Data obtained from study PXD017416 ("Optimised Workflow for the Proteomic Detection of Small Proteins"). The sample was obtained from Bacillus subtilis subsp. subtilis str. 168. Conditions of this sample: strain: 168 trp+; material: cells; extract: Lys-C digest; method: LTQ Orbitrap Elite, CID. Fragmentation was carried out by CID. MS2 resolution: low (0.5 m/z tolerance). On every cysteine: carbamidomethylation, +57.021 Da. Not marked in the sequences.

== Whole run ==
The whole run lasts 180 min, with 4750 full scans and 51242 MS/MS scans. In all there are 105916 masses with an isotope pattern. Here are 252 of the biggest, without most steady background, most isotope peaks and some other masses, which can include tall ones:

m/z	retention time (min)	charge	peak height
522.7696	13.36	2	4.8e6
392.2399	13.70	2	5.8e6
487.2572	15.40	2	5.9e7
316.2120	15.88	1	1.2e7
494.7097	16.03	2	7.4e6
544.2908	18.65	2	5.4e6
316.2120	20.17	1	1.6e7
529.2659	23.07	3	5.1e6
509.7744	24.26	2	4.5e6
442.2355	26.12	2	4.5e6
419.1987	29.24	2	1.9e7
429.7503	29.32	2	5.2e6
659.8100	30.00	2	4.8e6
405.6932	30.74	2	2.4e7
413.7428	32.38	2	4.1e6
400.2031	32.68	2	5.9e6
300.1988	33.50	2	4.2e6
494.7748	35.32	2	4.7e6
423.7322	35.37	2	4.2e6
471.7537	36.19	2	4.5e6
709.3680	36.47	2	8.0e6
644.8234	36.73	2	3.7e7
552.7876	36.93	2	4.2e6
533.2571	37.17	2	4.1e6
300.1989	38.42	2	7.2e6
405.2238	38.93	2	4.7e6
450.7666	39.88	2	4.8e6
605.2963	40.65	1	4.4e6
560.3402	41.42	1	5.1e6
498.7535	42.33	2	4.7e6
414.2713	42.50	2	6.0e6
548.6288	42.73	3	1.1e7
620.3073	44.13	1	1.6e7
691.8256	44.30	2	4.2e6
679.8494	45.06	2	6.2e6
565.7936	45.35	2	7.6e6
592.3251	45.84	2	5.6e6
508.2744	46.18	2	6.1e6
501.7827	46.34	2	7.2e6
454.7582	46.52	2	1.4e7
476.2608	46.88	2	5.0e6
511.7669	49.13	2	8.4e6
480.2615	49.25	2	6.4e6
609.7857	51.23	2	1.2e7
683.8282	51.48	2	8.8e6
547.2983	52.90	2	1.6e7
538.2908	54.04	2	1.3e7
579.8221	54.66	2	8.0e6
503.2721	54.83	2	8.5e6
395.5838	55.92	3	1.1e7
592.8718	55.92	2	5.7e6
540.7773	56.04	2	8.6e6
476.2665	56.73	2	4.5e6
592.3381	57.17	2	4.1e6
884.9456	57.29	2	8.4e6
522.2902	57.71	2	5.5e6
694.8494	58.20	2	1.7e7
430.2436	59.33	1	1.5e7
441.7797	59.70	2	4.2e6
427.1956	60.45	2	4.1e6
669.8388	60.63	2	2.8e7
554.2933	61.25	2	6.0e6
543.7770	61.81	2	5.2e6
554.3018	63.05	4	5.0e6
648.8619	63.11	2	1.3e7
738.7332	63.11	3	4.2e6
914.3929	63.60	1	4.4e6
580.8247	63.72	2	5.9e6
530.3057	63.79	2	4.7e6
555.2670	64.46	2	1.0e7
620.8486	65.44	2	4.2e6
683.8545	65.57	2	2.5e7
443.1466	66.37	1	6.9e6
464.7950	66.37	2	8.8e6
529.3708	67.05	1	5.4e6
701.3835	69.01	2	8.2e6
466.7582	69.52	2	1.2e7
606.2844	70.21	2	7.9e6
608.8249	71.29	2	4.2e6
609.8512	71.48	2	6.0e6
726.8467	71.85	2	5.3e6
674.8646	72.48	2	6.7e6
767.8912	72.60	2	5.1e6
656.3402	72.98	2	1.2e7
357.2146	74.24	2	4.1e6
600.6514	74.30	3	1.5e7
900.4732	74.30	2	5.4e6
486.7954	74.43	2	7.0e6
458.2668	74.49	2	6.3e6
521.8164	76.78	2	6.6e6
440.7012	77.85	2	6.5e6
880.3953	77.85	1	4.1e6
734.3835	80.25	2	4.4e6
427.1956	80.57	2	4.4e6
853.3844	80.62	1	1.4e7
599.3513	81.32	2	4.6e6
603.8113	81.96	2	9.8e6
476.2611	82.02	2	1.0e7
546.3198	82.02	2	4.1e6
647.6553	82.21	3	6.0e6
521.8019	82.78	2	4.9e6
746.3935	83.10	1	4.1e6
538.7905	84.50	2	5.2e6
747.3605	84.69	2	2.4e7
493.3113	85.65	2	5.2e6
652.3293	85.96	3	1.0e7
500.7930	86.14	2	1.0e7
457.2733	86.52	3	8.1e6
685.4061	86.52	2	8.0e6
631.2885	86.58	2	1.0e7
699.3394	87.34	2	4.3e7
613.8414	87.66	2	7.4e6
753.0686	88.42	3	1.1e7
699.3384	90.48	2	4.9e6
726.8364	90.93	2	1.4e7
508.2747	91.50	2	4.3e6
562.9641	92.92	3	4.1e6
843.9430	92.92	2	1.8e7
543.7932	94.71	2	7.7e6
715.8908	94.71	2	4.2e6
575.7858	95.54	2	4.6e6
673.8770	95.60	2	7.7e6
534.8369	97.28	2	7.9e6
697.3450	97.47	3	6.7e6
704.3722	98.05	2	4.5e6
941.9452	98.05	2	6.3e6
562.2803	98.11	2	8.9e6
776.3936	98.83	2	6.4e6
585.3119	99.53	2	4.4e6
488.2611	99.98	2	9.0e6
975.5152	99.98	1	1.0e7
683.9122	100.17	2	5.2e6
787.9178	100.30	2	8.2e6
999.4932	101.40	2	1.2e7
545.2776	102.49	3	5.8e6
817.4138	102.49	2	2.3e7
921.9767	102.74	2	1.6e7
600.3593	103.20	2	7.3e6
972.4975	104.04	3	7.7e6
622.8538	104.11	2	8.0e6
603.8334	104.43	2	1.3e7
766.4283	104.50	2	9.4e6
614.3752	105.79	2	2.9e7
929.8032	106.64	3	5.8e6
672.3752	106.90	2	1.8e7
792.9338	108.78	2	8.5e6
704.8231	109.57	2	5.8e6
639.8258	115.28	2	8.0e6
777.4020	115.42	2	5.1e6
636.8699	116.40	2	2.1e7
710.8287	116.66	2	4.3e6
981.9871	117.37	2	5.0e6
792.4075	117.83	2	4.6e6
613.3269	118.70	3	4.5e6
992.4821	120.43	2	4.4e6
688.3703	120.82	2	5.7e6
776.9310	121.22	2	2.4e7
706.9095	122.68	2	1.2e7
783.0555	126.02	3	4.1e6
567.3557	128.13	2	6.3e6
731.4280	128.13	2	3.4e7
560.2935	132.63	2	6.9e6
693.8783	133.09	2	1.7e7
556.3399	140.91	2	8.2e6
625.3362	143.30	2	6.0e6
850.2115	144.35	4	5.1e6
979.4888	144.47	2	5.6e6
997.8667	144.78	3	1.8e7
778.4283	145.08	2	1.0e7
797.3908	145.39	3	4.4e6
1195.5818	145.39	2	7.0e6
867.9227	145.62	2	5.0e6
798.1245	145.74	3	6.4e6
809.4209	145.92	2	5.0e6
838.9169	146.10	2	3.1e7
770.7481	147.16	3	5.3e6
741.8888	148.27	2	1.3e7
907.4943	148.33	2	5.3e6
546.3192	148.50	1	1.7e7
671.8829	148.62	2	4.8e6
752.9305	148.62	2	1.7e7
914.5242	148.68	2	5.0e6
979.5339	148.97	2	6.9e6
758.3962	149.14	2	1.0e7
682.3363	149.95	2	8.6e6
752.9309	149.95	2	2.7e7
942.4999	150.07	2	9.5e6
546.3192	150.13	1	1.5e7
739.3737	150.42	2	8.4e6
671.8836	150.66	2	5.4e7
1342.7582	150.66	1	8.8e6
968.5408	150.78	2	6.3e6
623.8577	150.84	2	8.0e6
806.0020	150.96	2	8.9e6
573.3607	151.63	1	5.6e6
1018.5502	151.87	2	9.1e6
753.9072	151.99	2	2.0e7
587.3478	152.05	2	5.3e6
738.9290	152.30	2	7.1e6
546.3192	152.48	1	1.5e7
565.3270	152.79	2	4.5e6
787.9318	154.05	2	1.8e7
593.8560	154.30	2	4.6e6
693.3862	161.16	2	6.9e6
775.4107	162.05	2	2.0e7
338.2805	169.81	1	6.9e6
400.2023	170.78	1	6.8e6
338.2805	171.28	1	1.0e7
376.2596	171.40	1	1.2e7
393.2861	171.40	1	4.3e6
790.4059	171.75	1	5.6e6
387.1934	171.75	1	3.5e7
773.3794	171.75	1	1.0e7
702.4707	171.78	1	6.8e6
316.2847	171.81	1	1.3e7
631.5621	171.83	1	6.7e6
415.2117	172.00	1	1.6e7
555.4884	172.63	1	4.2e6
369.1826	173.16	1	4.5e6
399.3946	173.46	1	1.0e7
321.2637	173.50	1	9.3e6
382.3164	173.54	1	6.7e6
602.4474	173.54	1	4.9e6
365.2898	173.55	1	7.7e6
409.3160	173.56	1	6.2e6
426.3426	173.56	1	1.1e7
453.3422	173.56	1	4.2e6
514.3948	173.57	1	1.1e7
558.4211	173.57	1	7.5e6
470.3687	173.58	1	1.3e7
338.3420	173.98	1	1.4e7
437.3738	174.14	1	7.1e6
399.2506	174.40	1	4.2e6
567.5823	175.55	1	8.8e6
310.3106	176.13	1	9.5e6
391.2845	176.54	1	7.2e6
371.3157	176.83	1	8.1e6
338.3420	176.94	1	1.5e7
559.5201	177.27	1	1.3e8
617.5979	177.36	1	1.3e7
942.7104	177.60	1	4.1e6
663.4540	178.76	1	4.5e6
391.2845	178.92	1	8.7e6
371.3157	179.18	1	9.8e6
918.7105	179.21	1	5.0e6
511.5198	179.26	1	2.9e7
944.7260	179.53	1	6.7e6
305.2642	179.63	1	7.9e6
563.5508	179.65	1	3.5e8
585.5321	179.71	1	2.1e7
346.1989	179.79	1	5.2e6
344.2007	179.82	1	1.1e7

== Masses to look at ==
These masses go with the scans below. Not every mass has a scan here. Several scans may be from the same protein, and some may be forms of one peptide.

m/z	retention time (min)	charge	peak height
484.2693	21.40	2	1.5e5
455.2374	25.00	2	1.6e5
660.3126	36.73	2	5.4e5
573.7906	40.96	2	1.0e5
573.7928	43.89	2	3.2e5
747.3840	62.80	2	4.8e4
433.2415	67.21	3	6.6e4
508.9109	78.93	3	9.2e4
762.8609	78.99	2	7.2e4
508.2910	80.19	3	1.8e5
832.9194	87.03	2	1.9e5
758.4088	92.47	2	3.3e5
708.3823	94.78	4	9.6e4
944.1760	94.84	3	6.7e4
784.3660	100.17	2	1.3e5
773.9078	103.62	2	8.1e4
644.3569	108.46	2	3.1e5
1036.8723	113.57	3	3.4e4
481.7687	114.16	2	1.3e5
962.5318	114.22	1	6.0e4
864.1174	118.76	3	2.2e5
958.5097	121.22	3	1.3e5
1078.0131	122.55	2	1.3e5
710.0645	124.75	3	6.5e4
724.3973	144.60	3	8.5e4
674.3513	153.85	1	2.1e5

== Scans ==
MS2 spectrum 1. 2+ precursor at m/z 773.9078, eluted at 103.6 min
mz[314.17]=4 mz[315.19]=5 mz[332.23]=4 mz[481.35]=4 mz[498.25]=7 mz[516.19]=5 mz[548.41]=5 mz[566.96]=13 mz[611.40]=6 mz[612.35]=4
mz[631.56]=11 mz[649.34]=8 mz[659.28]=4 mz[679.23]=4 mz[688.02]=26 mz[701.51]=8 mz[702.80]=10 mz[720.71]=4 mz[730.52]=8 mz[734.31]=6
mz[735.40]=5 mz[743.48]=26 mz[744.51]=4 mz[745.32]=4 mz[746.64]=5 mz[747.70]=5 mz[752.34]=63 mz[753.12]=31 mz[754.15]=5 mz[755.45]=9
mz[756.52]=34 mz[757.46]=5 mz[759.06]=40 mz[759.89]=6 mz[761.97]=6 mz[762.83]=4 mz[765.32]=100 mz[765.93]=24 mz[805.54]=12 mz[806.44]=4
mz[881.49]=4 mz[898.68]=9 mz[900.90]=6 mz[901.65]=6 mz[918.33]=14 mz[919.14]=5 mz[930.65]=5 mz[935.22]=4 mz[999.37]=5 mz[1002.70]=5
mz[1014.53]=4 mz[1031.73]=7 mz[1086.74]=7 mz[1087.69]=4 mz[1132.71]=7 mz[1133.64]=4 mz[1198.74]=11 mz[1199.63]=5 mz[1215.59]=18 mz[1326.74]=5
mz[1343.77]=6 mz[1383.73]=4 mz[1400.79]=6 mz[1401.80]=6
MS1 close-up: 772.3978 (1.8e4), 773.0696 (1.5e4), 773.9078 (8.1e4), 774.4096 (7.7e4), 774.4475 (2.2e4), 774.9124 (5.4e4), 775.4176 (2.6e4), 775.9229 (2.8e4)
Rank 1: (carb)-EIETLLRTSEQGK [90%]
Annotated peaks:
332.23 y3
548.41 y5
649.34 y6
805.54 y7
918.33 y8
1031.73 y9
1132.71 y10
566.96 y10^2
631.56 y11^2
688.02 y12^2
898.68 b7
1086.74 b9
1215.59 b10
1343.77 b11
1400.79 b12
314.17 y3-H2O
315.19 y3-NH3
901.65 y8-NH3
498.25 b4-H2O
611.40 b5-H2O
881.49 b7-NH3
1198.74 b10-NH3
1326.74 b11-NH3
1383.73 b12-NH3
765.32 precursor-H2O^2
806.44 y7 isotope
919.14 y8 isotope
1087.69 b9 isotope
1133.64 y10 isotope
1199.63 b10-NH3 isotope
1401.80 b12 isotope

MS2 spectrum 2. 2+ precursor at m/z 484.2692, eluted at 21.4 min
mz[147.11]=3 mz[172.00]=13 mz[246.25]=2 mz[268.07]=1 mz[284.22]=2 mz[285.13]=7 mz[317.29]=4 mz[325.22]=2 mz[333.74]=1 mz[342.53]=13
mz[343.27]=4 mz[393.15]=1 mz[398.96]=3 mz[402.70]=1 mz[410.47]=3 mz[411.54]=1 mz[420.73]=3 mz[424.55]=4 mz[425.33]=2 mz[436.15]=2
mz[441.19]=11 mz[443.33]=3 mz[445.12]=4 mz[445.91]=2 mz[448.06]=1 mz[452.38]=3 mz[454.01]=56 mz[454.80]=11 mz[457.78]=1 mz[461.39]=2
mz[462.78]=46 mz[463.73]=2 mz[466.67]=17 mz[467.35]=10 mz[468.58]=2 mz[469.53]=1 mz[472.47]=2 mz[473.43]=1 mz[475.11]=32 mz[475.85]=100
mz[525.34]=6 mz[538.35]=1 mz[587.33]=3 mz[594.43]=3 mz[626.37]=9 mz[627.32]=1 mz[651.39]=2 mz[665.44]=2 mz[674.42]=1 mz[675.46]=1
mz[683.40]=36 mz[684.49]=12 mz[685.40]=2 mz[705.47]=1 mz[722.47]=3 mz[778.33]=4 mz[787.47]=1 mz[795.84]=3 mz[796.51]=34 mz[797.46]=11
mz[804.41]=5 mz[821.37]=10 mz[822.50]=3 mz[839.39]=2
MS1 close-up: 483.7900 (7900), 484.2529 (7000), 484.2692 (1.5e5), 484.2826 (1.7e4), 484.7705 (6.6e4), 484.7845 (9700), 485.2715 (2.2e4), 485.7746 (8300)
Rank 1: (carb)-QLGTAHAVK [85%] or anything else [15%]
Annotated peaks:
147.11 y1
317.29 y3
525.34 y5
626.37 y6
683.40 y7
342.53 y7^2
796.51 y8
172.00 b1
285.13 b2
443.33 b4
722.47 b7
821.37 b8
325.22 b3-NH3
804.41 b8-NH3
475.11 precursor-H2O^2
627.32 y6 isotope
684.49 y7 isotope
797.46 y8 isotope
822.50 b8 isotope

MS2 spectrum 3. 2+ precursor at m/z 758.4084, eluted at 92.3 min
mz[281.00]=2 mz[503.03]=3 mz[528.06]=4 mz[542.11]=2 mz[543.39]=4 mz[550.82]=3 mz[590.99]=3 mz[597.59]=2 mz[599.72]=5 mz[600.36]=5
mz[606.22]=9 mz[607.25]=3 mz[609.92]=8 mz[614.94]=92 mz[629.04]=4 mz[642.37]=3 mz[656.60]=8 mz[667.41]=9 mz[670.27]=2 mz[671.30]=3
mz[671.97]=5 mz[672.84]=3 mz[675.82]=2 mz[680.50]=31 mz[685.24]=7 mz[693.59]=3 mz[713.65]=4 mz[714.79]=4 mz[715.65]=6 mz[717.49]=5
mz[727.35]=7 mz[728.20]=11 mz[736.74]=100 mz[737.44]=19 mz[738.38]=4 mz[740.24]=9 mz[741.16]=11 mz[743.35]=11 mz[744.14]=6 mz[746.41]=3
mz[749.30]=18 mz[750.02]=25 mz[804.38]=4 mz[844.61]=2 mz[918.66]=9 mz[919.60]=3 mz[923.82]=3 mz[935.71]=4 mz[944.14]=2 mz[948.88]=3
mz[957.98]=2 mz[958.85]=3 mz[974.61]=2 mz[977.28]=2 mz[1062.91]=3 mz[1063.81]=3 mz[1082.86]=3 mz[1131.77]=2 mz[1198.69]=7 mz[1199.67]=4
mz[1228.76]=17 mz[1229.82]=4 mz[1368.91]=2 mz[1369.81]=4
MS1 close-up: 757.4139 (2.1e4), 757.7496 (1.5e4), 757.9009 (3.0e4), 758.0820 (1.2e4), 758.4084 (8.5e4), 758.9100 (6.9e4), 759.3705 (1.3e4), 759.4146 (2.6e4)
Rank 1: (carb)-LMPGGVNSPVRAFK [90%]
Annotated peaks:
717.49 y6
918.66 y8
1131.77 y11
1228.76 y12
614.94 y12^2
680.50 y13^2
1369.81 b13
606.22 y12-H2O^2
749.30 precursor-H2O^2
919.60 y8 isotope
1229.82 y12 isotope

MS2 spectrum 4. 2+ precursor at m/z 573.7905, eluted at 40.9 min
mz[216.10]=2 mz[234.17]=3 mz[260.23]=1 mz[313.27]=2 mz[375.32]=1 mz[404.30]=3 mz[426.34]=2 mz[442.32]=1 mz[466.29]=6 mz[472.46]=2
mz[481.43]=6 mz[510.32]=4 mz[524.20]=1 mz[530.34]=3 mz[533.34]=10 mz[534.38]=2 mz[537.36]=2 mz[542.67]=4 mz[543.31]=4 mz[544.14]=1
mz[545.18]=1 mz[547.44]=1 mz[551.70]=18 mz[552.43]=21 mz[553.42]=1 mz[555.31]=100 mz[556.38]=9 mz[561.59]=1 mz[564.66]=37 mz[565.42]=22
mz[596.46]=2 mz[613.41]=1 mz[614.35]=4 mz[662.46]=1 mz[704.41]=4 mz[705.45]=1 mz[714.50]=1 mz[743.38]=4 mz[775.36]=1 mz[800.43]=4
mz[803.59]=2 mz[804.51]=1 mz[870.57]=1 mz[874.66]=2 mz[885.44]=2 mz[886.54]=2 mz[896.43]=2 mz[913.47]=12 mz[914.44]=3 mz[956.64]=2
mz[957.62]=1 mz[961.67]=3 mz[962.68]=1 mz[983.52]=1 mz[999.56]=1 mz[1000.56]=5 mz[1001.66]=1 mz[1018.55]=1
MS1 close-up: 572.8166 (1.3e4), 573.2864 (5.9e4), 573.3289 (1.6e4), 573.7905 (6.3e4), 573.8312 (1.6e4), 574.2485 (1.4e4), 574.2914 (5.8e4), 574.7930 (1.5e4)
Rank 1: (carb)-GDRLEEGISK [80%] or anything else [20%]
Annotated peaks:
234.17 y2
404.30 y4
533.34 y5
466.29 y8^2
614.35 b5
743.38 b6
800.43 b7
913.47 b8
1000.56 b9
596.46 b5-H2O
896.43 b8-NH3
885.44 a8
564.66 precursor-H2O^2
534.38 y5 isotope
914.44 b8 isotope
1001.66 b9 isotope

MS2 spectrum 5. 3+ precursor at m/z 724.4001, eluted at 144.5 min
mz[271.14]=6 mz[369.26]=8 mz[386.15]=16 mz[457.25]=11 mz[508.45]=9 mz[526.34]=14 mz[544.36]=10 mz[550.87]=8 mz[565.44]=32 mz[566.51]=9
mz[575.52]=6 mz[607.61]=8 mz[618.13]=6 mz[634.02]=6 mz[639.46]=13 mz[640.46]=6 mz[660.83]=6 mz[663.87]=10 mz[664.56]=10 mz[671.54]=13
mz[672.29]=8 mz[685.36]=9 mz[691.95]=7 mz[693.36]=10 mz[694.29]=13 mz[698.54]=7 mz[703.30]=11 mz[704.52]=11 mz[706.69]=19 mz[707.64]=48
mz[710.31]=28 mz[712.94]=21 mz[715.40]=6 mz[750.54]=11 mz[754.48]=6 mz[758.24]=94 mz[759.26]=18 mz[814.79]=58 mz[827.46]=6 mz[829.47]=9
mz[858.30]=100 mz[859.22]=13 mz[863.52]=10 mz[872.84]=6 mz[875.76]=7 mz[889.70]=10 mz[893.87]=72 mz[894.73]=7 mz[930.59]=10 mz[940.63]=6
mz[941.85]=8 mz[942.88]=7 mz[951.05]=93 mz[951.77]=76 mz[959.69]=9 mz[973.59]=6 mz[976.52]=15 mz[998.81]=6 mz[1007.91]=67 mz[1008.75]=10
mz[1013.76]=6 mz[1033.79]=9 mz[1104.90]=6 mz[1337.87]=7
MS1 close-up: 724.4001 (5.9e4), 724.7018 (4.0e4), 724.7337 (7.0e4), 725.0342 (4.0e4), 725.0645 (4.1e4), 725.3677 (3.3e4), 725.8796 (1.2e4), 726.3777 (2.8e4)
Rank 1: (carb)-NLDASITSIIHEIGVPAHIK [85%] or anything else [15%]
Annotated peaks:
565.44 y5
664.56 y6
550.87 y10^2
607.61 y11^2
663.87 y12^2
707.64 y13^2
814.79 y15^2
858.30 y16^2
893.87 y17^2
951.05 y18^2
1007.91 y19^2
271.14 b2
386.15 b3
457.25 b4
544.36 b5
1337.87 b12
754.48 b14^2
703.30 y7-H2O
704.52 y7-NH3
698.54 y13-H2O^2
998.81 y19-H2O^2
369.26 b3-NH3
526.34 b5-H2O
639.46 b6-H2O
827.46 b8-H2O
940.63 b9-H2O
930.59 a9
758.24 y14^2 or b7
566.51 y5 isotope
640.46 b6-H2O isotope

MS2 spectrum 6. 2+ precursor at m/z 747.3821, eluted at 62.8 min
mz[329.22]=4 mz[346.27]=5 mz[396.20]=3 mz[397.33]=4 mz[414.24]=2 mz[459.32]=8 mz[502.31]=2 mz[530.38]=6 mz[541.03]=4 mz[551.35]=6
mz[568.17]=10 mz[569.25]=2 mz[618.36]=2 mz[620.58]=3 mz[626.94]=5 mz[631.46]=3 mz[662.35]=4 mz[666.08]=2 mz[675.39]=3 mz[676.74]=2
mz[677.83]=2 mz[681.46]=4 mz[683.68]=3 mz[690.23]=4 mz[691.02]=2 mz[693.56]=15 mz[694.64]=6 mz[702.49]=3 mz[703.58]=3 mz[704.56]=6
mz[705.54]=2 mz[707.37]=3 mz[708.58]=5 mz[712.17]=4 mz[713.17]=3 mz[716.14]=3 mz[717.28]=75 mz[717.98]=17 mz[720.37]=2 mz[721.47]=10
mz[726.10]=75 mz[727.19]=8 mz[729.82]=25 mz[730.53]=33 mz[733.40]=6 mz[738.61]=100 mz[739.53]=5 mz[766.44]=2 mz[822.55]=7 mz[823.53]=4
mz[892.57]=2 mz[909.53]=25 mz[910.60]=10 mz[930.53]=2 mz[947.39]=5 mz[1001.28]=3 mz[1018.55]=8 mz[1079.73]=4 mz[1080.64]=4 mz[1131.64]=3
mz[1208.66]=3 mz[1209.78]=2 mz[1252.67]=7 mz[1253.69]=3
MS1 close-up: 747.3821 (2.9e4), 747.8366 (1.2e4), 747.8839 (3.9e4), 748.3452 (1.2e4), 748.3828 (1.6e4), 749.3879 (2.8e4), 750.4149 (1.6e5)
Rank 1: QLGDK(carb)SEYALQAK [90%]
Annotated peaks:
346.27 y3
459.32 y4
530.38 y5
693.56 y6
822.55 y7
909.53 y8
1080.64 y9
1252.67 y11
414.24 b4
329.22 y3-NH3
892.57 y8-NH3
396.20 b4-H2O
397.33 b4-NH3
568.17 b5-NH3
947.39 b8-NH3
1018.55 b9-NH3
1131.64 b10-NH3
738.61 precursor-H2O^2
569.25 b5-NH3 isotope
694.64 y6 isotope
823.53 y7 isotope
910.60 y8 isotope
1253.69 y11 isotope

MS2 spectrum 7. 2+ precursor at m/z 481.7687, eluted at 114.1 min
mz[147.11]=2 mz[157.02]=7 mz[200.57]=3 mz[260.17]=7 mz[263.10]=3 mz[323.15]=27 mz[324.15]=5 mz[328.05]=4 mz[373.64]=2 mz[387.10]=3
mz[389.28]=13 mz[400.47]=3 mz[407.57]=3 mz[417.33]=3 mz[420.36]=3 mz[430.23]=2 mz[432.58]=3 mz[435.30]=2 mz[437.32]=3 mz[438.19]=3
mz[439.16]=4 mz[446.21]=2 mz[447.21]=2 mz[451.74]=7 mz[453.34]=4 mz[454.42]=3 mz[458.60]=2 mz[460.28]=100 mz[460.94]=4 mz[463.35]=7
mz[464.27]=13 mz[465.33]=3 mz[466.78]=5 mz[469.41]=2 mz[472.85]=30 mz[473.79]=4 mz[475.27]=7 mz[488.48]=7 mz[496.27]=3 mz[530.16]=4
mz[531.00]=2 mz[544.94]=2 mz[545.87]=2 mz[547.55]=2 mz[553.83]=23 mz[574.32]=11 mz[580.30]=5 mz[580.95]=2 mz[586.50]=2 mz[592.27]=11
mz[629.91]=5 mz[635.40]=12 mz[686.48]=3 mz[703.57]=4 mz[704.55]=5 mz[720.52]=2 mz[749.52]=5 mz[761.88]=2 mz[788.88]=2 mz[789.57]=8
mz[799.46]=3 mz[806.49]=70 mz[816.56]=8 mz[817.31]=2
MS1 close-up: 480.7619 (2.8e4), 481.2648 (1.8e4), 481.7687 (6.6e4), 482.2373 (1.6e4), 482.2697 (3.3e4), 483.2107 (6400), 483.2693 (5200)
Rank 1: (carb)-IGNFVEIK [85%] or anything else [15%]
Annotated peaks:
147.11 y1
260.17 y2
389.28 y3
488.48 y4
635.40 y5
749.52 y6
806.49 y7
157.02 b1
475.27 b4
574.32 b5
816.56 b7
789.57 y7-NH3
799.46 b7-NH3
472.85 precursor-H2O^2

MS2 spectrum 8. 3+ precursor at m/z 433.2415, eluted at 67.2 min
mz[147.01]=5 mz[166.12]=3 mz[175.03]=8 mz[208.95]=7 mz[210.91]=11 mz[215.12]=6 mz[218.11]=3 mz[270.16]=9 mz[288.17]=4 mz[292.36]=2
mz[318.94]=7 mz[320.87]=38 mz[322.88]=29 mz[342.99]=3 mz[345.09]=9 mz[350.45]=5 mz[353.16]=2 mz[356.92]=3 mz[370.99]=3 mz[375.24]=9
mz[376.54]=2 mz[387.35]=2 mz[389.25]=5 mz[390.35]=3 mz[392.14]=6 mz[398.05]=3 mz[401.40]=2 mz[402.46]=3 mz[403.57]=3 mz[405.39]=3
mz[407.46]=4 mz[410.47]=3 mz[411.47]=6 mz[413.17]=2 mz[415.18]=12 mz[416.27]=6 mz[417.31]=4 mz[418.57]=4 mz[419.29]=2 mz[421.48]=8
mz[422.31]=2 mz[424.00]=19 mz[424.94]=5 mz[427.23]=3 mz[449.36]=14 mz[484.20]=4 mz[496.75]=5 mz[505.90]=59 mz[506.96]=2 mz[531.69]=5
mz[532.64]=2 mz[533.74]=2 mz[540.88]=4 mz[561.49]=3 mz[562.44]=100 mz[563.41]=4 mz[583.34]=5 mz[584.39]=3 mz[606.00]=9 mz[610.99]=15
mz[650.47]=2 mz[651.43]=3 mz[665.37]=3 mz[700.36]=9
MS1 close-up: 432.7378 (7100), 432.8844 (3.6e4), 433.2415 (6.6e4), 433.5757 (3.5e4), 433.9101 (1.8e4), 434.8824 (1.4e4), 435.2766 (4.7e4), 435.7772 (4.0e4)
Rank 1: SSLLNSLVHEAK [99%]
Annotated peaks:
218.11 y2
484.20 y4
583.34 y5
449.36 y8^2
505.90 y9^2
562.44 y10^2
375.24 y10^3
606.00 y11^2
175.03 b2
288.17 b3
270.16 b3-H2O
584.39 y5 isotope

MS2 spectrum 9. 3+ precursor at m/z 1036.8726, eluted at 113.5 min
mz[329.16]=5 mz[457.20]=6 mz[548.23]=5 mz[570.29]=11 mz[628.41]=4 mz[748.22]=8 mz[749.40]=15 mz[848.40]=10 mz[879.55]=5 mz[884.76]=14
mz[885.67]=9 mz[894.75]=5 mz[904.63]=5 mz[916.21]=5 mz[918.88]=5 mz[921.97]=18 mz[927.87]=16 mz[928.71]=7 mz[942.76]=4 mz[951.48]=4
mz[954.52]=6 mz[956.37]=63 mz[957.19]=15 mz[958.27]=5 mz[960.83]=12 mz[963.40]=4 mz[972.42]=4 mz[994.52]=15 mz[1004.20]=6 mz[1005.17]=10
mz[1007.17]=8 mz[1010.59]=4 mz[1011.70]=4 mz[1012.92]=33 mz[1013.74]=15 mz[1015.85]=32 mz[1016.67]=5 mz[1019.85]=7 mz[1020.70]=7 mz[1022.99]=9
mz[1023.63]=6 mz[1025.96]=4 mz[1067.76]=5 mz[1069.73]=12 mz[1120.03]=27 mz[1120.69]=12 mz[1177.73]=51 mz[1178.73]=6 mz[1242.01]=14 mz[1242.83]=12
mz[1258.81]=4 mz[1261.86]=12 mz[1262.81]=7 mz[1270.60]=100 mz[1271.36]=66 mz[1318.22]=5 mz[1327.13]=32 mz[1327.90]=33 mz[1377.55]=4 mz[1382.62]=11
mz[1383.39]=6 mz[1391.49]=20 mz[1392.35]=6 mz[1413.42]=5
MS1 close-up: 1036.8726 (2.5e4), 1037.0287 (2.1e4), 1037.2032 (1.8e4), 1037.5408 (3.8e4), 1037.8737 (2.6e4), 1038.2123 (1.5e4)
Rank 1: (carb)-GEVQIGEDTIIGPHTEIMNSAIGSRTVIK [40%] or anything else [60%]
Annotated peaks:
956.37 y18^2
1012.92 y19^2
1120.03 y21^2
1242.01 y23^2
1270.60 y24^2
1327.13 y25^2
884.76 y25^3
960.83 y27^3
329.16 b3
457.20 b4
570.29 b5
972.42 b9
1258.81 y12-H2O
927.87 y17^2 or y26^3

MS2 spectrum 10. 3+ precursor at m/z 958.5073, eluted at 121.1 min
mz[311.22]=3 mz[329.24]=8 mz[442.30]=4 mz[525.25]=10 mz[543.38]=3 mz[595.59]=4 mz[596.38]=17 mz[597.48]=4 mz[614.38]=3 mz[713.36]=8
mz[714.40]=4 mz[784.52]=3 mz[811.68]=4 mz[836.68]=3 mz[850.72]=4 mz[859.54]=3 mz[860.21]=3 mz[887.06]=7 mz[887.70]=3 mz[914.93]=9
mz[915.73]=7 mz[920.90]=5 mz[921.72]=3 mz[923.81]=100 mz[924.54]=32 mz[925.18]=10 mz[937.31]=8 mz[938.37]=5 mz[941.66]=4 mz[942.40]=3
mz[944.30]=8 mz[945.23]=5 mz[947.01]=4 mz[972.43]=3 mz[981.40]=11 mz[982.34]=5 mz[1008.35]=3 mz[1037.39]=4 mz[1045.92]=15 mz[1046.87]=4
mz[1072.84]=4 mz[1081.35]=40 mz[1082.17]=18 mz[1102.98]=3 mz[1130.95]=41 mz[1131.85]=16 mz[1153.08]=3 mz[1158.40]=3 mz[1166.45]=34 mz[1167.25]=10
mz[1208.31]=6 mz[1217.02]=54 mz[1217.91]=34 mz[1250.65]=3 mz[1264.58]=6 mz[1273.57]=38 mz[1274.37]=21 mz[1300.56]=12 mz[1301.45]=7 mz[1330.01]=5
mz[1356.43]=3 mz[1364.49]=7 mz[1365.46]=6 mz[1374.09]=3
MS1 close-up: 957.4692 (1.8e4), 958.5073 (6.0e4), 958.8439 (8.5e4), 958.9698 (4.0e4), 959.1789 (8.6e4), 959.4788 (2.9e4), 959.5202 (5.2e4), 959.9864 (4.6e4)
Rank 1: (carb)-ATILTAVAEDPTGYGRIIRSENGAVQK [85%] or anything else [15%]
Annotated peaks:
923.81 y17^2
981.40 y18^2
1045.92 y19^2
1081.35 y20^2
1130.95 y21^2
1166.45 y22^2
1217.02 y23^2
1273.57 y24^2
1330.01 y25^2
329.24 b3
442.30 b4
543.38 b5
614.38 b6
713.36 b7
784.52 b8
1250.65 b24^2
1300.56 b25^2
1364.49 b26^2
311.22 b3-H2O
596.38 b6-H2O
525.25 b5-H2O or y14-H2O^3
597.48 b6-H2O isotope

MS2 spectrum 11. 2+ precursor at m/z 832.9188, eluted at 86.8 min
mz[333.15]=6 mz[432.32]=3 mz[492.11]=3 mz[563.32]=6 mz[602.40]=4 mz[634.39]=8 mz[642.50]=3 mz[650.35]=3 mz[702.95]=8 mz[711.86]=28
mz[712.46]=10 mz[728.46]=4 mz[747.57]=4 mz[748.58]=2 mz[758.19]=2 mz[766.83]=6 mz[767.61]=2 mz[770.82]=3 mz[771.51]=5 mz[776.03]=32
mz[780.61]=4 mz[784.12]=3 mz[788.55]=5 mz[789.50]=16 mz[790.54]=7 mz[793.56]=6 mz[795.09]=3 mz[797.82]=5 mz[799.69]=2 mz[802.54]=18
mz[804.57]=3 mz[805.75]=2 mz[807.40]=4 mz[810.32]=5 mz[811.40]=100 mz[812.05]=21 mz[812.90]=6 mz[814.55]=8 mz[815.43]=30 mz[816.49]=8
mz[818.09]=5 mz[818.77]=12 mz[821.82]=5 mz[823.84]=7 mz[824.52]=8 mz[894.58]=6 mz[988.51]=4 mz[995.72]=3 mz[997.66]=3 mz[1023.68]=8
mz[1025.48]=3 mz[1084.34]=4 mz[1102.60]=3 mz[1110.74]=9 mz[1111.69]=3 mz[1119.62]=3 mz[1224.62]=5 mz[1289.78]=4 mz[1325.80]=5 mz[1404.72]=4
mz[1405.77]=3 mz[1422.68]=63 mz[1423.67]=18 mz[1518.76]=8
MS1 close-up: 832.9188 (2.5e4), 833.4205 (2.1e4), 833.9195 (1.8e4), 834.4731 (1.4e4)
Rank 1: (carb)-AKPTNSEFIAMVADK [85%] or anything else [15%]
Annotated peaks:
333.15 y3
432.32 y4
563.32 y5
634.39 y6
747.57 y7
894.58 y8
1023.68 y9
1110.74 y10
1224.62 y11
1325.80 y12
1422.68 y13
711.86 y13^2
776.03 y14^2
642.50 b6
771.51 b7
1102.60 b10
1518.76 b14
1404.72 y13-H2O
1111.69 y10 isotope
1423.67 y13 isotope

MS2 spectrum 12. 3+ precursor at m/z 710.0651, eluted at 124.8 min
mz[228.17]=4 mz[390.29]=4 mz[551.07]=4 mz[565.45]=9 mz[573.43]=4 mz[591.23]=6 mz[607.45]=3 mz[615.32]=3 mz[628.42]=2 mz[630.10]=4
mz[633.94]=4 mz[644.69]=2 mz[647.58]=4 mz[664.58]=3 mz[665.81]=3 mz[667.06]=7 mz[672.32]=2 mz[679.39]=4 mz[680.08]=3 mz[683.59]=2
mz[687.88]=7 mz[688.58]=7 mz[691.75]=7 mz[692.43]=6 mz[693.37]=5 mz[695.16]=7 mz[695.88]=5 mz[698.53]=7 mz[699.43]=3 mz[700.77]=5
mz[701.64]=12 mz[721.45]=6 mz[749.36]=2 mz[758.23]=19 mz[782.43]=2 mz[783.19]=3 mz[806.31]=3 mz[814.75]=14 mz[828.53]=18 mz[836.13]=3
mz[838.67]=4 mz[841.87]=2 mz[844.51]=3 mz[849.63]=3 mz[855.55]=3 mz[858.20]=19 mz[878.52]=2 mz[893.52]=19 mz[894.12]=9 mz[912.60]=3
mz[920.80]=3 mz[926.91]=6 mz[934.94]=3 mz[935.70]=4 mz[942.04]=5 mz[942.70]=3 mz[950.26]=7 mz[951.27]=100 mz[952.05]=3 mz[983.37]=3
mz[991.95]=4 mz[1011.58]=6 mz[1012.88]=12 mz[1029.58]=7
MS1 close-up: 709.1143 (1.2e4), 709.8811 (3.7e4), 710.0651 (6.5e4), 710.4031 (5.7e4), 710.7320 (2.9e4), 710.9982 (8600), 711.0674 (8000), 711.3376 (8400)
Compared with scan 5, the neutral mass is about 43.00 Da lighter. Shared peaks include that scan's y5, y11^2, y15^2, y16^2, y17^2 and y18^2. Moved by the same mass: that scan's b2 to 228.17.
Rank 1: NLDASITSIIHEIGVPAHIK [99%]
Annotated peaks:
565.45 y5
721.45 y7
607.45 y11^2
758.23 y14^2
814.75 y15^2
858.20 y16^2
893.52 y17^2
951.27 y18^2
228.17 b2
782.43 b15^2

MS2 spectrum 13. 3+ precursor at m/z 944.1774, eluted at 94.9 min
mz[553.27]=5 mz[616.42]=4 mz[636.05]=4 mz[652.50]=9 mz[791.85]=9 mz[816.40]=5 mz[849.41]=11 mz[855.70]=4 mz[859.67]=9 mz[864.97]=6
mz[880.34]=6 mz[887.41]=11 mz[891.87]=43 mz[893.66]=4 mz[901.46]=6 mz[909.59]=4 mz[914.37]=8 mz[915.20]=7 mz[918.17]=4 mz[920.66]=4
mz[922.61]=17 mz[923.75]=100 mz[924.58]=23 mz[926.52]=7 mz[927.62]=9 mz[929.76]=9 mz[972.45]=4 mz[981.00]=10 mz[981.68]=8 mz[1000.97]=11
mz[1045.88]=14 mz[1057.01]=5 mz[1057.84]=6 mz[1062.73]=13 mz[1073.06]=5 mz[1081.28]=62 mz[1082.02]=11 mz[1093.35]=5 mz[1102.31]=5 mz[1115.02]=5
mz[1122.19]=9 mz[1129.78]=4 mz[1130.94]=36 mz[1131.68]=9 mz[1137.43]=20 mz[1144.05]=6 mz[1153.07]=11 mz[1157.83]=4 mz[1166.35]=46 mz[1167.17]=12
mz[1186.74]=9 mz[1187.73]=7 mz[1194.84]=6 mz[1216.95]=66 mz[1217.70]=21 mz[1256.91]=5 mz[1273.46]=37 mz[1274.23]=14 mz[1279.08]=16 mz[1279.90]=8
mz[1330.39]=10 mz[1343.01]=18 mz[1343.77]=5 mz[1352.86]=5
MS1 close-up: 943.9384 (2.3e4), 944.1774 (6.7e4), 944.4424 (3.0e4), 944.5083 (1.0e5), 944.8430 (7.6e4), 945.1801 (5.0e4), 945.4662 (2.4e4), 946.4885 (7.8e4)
Against scan 10, this peptide measures about 42.99 Da lighter. Recurring here: that scan's y17^2, y18^2, y19^2, y20^2, y21^2, y22^2, y23^2 and y24^2. Shifted by that mass, divided by the ion's charge: that scan's b25^2 to 1279.08, b26^2 to 1343.01.
Rank 1: ATILTAVAEDPTGYGRIIRSENGAVQK [90%]
Annotated peaks:
616.42 y6
923.75 y17^2
981.00 y18^2
1045.88 y19^2
1081.28 y20^2
1130.94 y21^2
1166.35 y22^2
1216.95 y23^2
1273.46 y24^2
849.41 y24^3
1279.08 b25^2
1343.01 b26^2
1352.86 y12-H2O
553.27 b6-H2O
652.50 b7-H2O

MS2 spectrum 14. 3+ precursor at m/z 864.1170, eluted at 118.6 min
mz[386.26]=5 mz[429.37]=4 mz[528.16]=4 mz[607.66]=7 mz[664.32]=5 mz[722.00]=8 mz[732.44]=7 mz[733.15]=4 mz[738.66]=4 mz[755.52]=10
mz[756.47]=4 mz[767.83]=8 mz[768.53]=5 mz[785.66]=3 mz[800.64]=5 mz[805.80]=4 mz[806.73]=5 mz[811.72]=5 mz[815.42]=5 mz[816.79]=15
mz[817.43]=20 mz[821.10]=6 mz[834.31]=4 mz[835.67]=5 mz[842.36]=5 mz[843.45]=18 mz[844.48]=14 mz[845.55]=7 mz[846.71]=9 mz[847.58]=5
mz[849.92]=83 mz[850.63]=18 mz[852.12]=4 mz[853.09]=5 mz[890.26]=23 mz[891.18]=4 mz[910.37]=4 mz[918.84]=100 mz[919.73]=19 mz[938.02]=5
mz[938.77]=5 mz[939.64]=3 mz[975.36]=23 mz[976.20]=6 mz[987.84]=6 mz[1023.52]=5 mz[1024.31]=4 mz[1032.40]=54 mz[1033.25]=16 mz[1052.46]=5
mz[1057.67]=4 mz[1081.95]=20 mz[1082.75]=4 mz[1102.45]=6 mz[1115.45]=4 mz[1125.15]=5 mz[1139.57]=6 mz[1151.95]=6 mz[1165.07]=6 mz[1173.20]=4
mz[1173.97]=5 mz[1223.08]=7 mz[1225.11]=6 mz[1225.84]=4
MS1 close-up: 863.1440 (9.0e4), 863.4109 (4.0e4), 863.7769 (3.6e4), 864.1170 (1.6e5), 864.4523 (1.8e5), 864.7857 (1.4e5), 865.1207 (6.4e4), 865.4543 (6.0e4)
Rank 1: (carb)-VGNDVNIGPFAHIRPDSVIGNEVK [75%] or anything else [25%]
Annotated peaks:
1057.67 y10
732.44 y13^2
890.26 y16^2
918.84 y17^2
975.36 y18^2
1032.40 y19^2
1081.95 y20^2
816.79 y23^3
429.37 b4
755.52 b7
1173.20 b22^2
767.83 y14^2 or b14^2
756.47 b7 isotope

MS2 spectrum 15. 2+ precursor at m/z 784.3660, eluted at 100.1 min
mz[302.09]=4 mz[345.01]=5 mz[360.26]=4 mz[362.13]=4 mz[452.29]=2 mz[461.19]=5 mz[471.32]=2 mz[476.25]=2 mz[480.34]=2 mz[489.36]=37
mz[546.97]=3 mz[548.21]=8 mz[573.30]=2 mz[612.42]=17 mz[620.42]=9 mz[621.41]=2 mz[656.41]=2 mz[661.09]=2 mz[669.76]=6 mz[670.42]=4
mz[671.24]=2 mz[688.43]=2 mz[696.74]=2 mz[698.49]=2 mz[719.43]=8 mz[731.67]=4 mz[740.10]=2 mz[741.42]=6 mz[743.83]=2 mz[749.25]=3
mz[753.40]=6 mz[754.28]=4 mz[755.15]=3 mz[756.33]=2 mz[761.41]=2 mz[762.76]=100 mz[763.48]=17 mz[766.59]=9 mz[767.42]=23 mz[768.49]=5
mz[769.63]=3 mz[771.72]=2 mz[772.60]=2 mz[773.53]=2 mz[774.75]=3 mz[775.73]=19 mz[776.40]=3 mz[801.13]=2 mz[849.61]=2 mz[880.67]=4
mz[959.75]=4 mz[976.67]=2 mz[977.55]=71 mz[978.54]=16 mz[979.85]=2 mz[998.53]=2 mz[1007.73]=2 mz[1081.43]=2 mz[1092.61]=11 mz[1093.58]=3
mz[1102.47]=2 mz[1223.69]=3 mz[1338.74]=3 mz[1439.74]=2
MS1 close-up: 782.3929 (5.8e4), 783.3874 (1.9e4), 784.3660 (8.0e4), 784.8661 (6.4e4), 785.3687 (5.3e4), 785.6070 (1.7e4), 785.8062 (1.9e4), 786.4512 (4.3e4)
Rank 1: (carb)-SVDMDPIFMERGK [90%]
Annotated peaks:
360.26 y3
489.36 y4
620.42 y5
767.42 y6
977.55 y8
1092.61 y9
546.97 y9^2
1223.69 y10
612.42 y10^2
1338.74 y11
669.76 y11^2
719.43 y12^2
476.25 b4
573.30 b5-H2O
775.73 precursor-H2O^2
621.41 y5 isotope
768.49 y6 isotope
978.54 y8 isotope
1093.58 y9 isotope

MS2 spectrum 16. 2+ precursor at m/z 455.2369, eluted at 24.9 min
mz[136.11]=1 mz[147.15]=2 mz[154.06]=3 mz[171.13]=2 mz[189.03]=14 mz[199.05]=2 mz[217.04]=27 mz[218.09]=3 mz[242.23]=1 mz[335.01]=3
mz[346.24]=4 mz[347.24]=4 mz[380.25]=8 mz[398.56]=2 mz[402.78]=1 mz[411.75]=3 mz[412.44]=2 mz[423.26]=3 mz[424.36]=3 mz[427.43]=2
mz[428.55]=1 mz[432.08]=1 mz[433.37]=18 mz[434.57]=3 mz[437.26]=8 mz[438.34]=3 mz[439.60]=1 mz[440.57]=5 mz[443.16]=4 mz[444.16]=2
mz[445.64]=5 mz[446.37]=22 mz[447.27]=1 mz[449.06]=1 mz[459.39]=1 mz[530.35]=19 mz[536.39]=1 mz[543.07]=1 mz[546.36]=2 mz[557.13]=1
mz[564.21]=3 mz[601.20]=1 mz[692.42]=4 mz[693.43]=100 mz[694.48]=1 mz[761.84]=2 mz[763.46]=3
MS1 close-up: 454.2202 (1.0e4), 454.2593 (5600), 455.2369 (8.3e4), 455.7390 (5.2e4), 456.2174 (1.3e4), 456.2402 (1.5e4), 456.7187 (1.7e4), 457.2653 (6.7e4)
Compared with scan 6, this peptide measures about 584.29 Da lighter. The peaks in common include that scan's y3, y5 and y6.
Rank 1: SEYALQAK [99%]
Annotated peaks:
346.24 y3
530.35 y5
693.43 y6
347.24 y6^2
411.75 y7^2
217.04 b2
380.25 b3
564.21 b5
692.42 b6
763.46 b7
433.37 b4-H2O
546.36 b5-H2O
189.03 a2
423.26 a4
446.37 precursor-H2O^2
694.48 y6 isotope

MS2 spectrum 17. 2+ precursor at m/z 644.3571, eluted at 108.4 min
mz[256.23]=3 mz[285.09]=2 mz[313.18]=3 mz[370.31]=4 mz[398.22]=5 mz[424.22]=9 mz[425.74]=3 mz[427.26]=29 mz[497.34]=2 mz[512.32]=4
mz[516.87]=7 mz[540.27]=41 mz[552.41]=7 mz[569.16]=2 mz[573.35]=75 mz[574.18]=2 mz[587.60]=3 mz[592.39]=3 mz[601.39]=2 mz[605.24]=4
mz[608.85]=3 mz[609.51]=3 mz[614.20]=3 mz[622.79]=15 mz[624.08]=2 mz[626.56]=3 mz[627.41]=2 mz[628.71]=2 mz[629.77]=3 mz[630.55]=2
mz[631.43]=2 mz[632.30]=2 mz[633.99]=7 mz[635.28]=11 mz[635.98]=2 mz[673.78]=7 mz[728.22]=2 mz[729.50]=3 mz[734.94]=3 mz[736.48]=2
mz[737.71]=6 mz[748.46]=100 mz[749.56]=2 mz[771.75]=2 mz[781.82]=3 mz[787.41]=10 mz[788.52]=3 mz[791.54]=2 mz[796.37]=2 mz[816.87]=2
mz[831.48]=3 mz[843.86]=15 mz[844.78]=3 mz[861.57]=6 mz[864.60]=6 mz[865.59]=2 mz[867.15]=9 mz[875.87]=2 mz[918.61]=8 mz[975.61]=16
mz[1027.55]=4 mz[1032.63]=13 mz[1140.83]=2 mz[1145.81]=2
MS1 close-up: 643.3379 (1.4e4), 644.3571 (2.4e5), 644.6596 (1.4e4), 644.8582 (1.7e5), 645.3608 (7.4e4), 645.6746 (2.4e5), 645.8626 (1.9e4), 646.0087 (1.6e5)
Rank 1: (carb)-VIGGGLPVGAYGGK [90%]
Annotated peaks:
424.22 y4
552.41 y6
748.46 y8
861.57 y9
918.61 y10
975.61 y11
1032.63 y12
516.87 y12^2
1145.81 y13
573.35 y13^2
256.23 b2
313.18 b3
370.31 b4
427.26 b5
540.27 b6
736.48 b8
864.60 b10
1027.55 b11
512.32 a6
635.28 precursor-H2O^2
749.56 y8 isotope
865.59 b10 isotope

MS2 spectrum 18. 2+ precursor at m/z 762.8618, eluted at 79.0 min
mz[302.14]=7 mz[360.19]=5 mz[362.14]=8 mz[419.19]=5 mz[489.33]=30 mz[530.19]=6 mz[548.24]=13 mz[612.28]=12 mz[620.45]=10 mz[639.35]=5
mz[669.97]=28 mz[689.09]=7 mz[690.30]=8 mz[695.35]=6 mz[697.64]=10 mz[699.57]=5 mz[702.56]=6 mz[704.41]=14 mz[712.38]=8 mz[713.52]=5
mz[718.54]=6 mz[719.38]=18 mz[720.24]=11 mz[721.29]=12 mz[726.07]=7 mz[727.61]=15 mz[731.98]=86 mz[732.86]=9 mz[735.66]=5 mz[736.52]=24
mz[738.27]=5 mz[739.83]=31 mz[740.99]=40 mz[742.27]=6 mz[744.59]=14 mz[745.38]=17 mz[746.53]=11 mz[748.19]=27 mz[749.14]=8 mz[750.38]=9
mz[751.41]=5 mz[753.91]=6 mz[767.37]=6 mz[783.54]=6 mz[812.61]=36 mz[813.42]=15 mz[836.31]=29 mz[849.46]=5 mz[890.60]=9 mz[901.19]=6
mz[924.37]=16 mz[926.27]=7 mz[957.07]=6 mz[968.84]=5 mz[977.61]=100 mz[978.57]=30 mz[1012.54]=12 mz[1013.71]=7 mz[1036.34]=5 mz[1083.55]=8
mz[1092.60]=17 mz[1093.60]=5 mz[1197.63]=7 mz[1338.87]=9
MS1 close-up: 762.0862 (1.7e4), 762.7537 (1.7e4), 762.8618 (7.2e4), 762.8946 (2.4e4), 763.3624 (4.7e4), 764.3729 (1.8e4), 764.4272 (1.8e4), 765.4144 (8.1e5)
Against scan 15, this peptide measures about 43.01 Da lighter. Recurring here: that scan's y5, y6, y8, y9, y10^2, y11, y11^2 and y12^2.
Rank 1: SVDMDPIFMERGK [99%]
Annotated peaks:
360.19 y3
489.33 y4
620.45 y5
767.37 y6
977.61 y8
1092.60 y9
612.28 y10^2
1338.87 y11
669.97 y11^2
719.38 y12^2
302.14 b3
548.24 b5
1036.34 b9
750.38 y6-NH3
530.19 b5-H2O
753.91 precursor-H2O^2
751.41 y6-NH3 isotope
978.57 y8 isotope
1093.60 y9 isotope

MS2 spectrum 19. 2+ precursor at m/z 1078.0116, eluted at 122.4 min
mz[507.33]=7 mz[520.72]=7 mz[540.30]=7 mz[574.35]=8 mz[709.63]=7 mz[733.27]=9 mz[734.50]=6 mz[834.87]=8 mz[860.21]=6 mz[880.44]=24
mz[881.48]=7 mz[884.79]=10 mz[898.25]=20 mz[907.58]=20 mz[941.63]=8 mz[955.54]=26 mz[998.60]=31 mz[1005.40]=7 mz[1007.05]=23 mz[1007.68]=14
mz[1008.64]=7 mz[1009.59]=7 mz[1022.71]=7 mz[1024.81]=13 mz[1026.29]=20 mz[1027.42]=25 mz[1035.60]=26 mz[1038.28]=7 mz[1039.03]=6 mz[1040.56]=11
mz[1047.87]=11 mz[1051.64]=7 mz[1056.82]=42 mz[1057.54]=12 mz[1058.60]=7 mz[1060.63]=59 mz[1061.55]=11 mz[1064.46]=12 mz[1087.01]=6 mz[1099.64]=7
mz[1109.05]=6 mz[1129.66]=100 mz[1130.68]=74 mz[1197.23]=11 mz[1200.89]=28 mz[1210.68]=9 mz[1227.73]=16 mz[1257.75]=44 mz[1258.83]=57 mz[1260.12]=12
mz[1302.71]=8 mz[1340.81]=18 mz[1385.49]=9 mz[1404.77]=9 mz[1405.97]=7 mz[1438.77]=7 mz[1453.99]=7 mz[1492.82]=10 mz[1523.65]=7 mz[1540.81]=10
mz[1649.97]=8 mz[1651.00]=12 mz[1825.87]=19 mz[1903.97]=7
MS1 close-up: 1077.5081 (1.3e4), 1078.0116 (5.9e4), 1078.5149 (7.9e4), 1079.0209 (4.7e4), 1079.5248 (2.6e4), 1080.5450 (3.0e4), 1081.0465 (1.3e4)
Rank 1: (carb)-VAEYGTSFGAPTEVENELAK [35%] or anything else [65%]
Annotated peaks:
574.35 y5
1129.66 y10
1200.89 y11
1257.75 y12
1404.77 y13
1649.97 y16
1007.05 y19^2
955.54 b9
733.27 b7-H2O
880.44 b8-H2O
1009.59 b10-NH3
898.25 b8 or y17-H2O^2
881.48 b8-H2O isotope
1130.68 y10 isotope

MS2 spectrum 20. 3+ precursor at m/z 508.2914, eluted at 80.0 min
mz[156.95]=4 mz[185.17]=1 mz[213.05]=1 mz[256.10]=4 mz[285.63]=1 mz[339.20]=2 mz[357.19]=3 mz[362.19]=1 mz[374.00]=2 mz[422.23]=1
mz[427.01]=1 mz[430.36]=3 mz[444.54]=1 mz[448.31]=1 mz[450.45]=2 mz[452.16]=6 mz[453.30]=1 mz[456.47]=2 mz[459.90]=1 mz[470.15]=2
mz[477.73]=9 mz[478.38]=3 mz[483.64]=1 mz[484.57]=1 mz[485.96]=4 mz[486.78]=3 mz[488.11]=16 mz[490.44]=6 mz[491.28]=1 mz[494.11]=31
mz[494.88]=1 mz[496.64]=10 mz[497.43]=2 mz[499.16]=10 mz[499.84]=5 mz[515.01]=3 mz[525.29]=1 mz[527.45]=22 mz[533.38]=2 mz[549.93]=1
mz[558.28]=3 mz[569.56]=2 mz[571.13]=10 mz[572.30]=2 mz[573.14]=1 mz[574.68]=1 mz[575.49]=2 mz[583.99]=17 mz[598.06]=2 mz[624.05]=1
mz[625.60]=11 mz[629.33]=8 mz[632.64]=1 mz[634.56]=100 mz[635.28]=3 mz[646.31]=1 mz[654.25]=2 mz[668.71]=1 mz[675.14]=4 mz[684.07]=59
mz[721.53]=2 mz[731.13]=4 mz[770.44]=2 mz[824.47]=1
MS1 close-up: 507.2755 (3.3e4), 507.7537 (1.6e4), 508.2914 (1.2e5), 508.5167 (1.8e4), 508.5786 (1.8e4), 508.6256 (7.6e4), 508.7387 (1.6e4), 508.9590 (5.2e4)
Rank 1: (carb)-LVTIVGHGAEEVKK [85%] or anything else [15%]
Annotated peaks:
477.73 y9^2
527.45 y10^2
583.99 y11^2
634.56 y12^2
684.07 y13^2
156.95 b1
256.10 b2
357.19 b3
339.20 b3-H2O

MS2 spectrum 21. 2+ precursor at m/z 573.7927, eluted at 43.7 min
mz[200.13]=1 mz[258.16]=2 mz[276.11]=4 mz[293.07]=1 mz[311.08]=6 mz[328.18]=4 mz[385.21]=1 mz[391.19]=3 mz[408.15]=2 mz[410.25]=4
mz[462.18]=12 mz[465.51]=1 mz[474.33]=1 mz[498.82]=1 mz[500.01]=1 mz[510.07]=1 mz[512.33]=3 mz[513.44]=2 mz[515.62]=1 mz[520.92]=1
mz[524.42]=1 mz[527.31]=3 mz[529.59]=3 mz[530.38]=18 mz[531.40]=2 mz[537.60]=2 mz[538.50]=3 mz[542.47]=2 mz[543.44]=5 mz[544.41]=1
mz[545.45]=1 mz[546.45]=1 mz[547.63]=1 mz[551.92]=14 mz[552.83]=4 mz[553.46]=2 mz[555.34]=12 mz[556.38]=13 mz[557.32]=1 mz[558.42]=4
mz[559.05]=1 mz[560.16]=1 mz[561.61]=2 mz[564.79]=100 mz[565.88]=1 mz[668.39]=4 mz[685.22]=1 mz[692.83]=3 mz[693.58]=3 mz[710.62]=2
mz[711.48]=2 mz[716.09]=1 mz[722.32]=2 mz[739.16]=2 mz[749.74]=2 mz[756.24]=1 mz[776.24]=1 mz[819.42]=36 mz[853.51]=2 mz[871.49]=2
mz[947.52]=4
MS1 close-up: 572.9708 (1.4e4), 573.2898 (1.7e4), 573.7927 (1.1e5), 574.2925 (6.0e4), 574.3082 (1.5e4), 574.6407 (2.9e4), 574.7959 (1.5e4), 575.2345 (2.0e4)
Rank 1: QAQPFLADEK [99%]
Annotated peaks:
276.11 y2
391.19 y3
462.18 y4
819.42 y7
410.25 y7^2
947.52 y8
328.18 b3
311.08 b3-NH3
555.34 b5-NH3
668.39 b6-NH3
853.51 b8-H2O
564.79 precursor-H2O^2

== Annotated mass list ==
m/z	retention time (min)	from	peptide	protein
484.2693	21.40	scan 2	(carb)-QLGTAHAVK	glmU
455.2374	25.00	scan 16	SEYALQAK	glmU
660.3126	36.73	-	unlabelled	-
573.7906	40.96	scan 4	(carb)-GDRLEEGISK (uncertain)	hemL, if the peptide is right
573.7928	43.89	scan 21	QAQPFLADEK	glmU
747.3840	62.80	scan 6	QLGDK(carb)SEYALQAK	glmU
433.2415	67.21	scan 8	SSLLNSLVHEAK	mnmE
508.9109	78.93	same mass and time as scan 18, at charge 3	SVDMDPIFMERGK	hemL
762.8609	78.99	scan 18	SVDMDPIFMERGK	hemL
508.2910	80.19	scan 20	(carb)-LVTIVGHGAEEVKK	glmU
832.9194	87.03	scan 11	(carb)-AKPTNSEFIAMVADK	spo0A
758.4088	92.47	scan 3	(carb)-LMPGGVNSPVRAFK	hemL
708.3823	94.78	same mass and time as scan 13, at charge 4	ATILTAVAEDPTGYGRIIRSENGAVQK	glmU
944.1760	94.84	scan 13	ATILTAVAEDPTGYGRIIRSENGAVQK	glmU
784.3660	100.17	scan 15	(carb)-SVDMDPIFMERGK	hemL
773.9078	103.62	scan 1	(carb)-EIETLLRTSEQGK	mnmE
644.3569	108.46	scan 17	(carb)-VIGGGLPVGAYGGK	hemL
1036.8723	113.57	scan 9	(carb)-GEVQIGEDTIIGPHTEIMNSAIGSRTVIK (only a guess)	glmU, if the peptide is right
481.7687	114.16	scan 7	(carb)-IGNFVEIK	glmU
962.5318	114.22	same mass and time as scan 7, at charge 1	(carb)-IGNFVEIK	glmU
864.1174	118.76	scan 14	(carb)-VGNDVNIGPFAHIRPDSVIGNEVK (uncertain)	glmU, if the peptide is right
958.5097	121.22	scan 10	(carb)-ATILTAVAEDPTGYGRIIRSENGAVQK	glmU
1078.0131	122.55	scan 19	(carb)-VAEYGTSFGAPTEVENELAK (only a guess)	hemL, if the peptide is right
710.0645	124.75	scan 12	NLDASITSIIHEIGVPAHIK	spo0A
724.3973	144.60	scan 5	(carb)-NLDASITSIIHEIGVPAHIK	spo0A
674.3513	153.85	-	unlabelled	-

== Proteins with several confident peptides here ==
- Scans 1 and 8: 2 peptides of tRNA modification GTPase MnmE (mnmE, P25811). These scans cover residues 204-216 and 235-246 of its 459 residues.
- Scans 2, 6, 7, 10, 13, 16, 20 and 21: 7 peptides of Bifunctional protein GlmU (glmU, A0A6M4JBW5). These scans cover residues 49-94, 126-152 and 344-351 of its 456 residues. Scans 9 and 14 may belong here too.
- Scans 3, 15, 17 and 18: 3 peptides of Glutamate-1-semialdehyde 2,1-aminomutase (hemL, P30949). These scans cover residues 17-43 and 269-282 of its 430 residues. Scans 4 and 19 may belong here too.
- Scans 5, 11 and 12: 2 peptides of Stage 0 sporulation protein A (spo0A, P06534). These scans cover residues 152-171 and 245-259 of its 267 residues.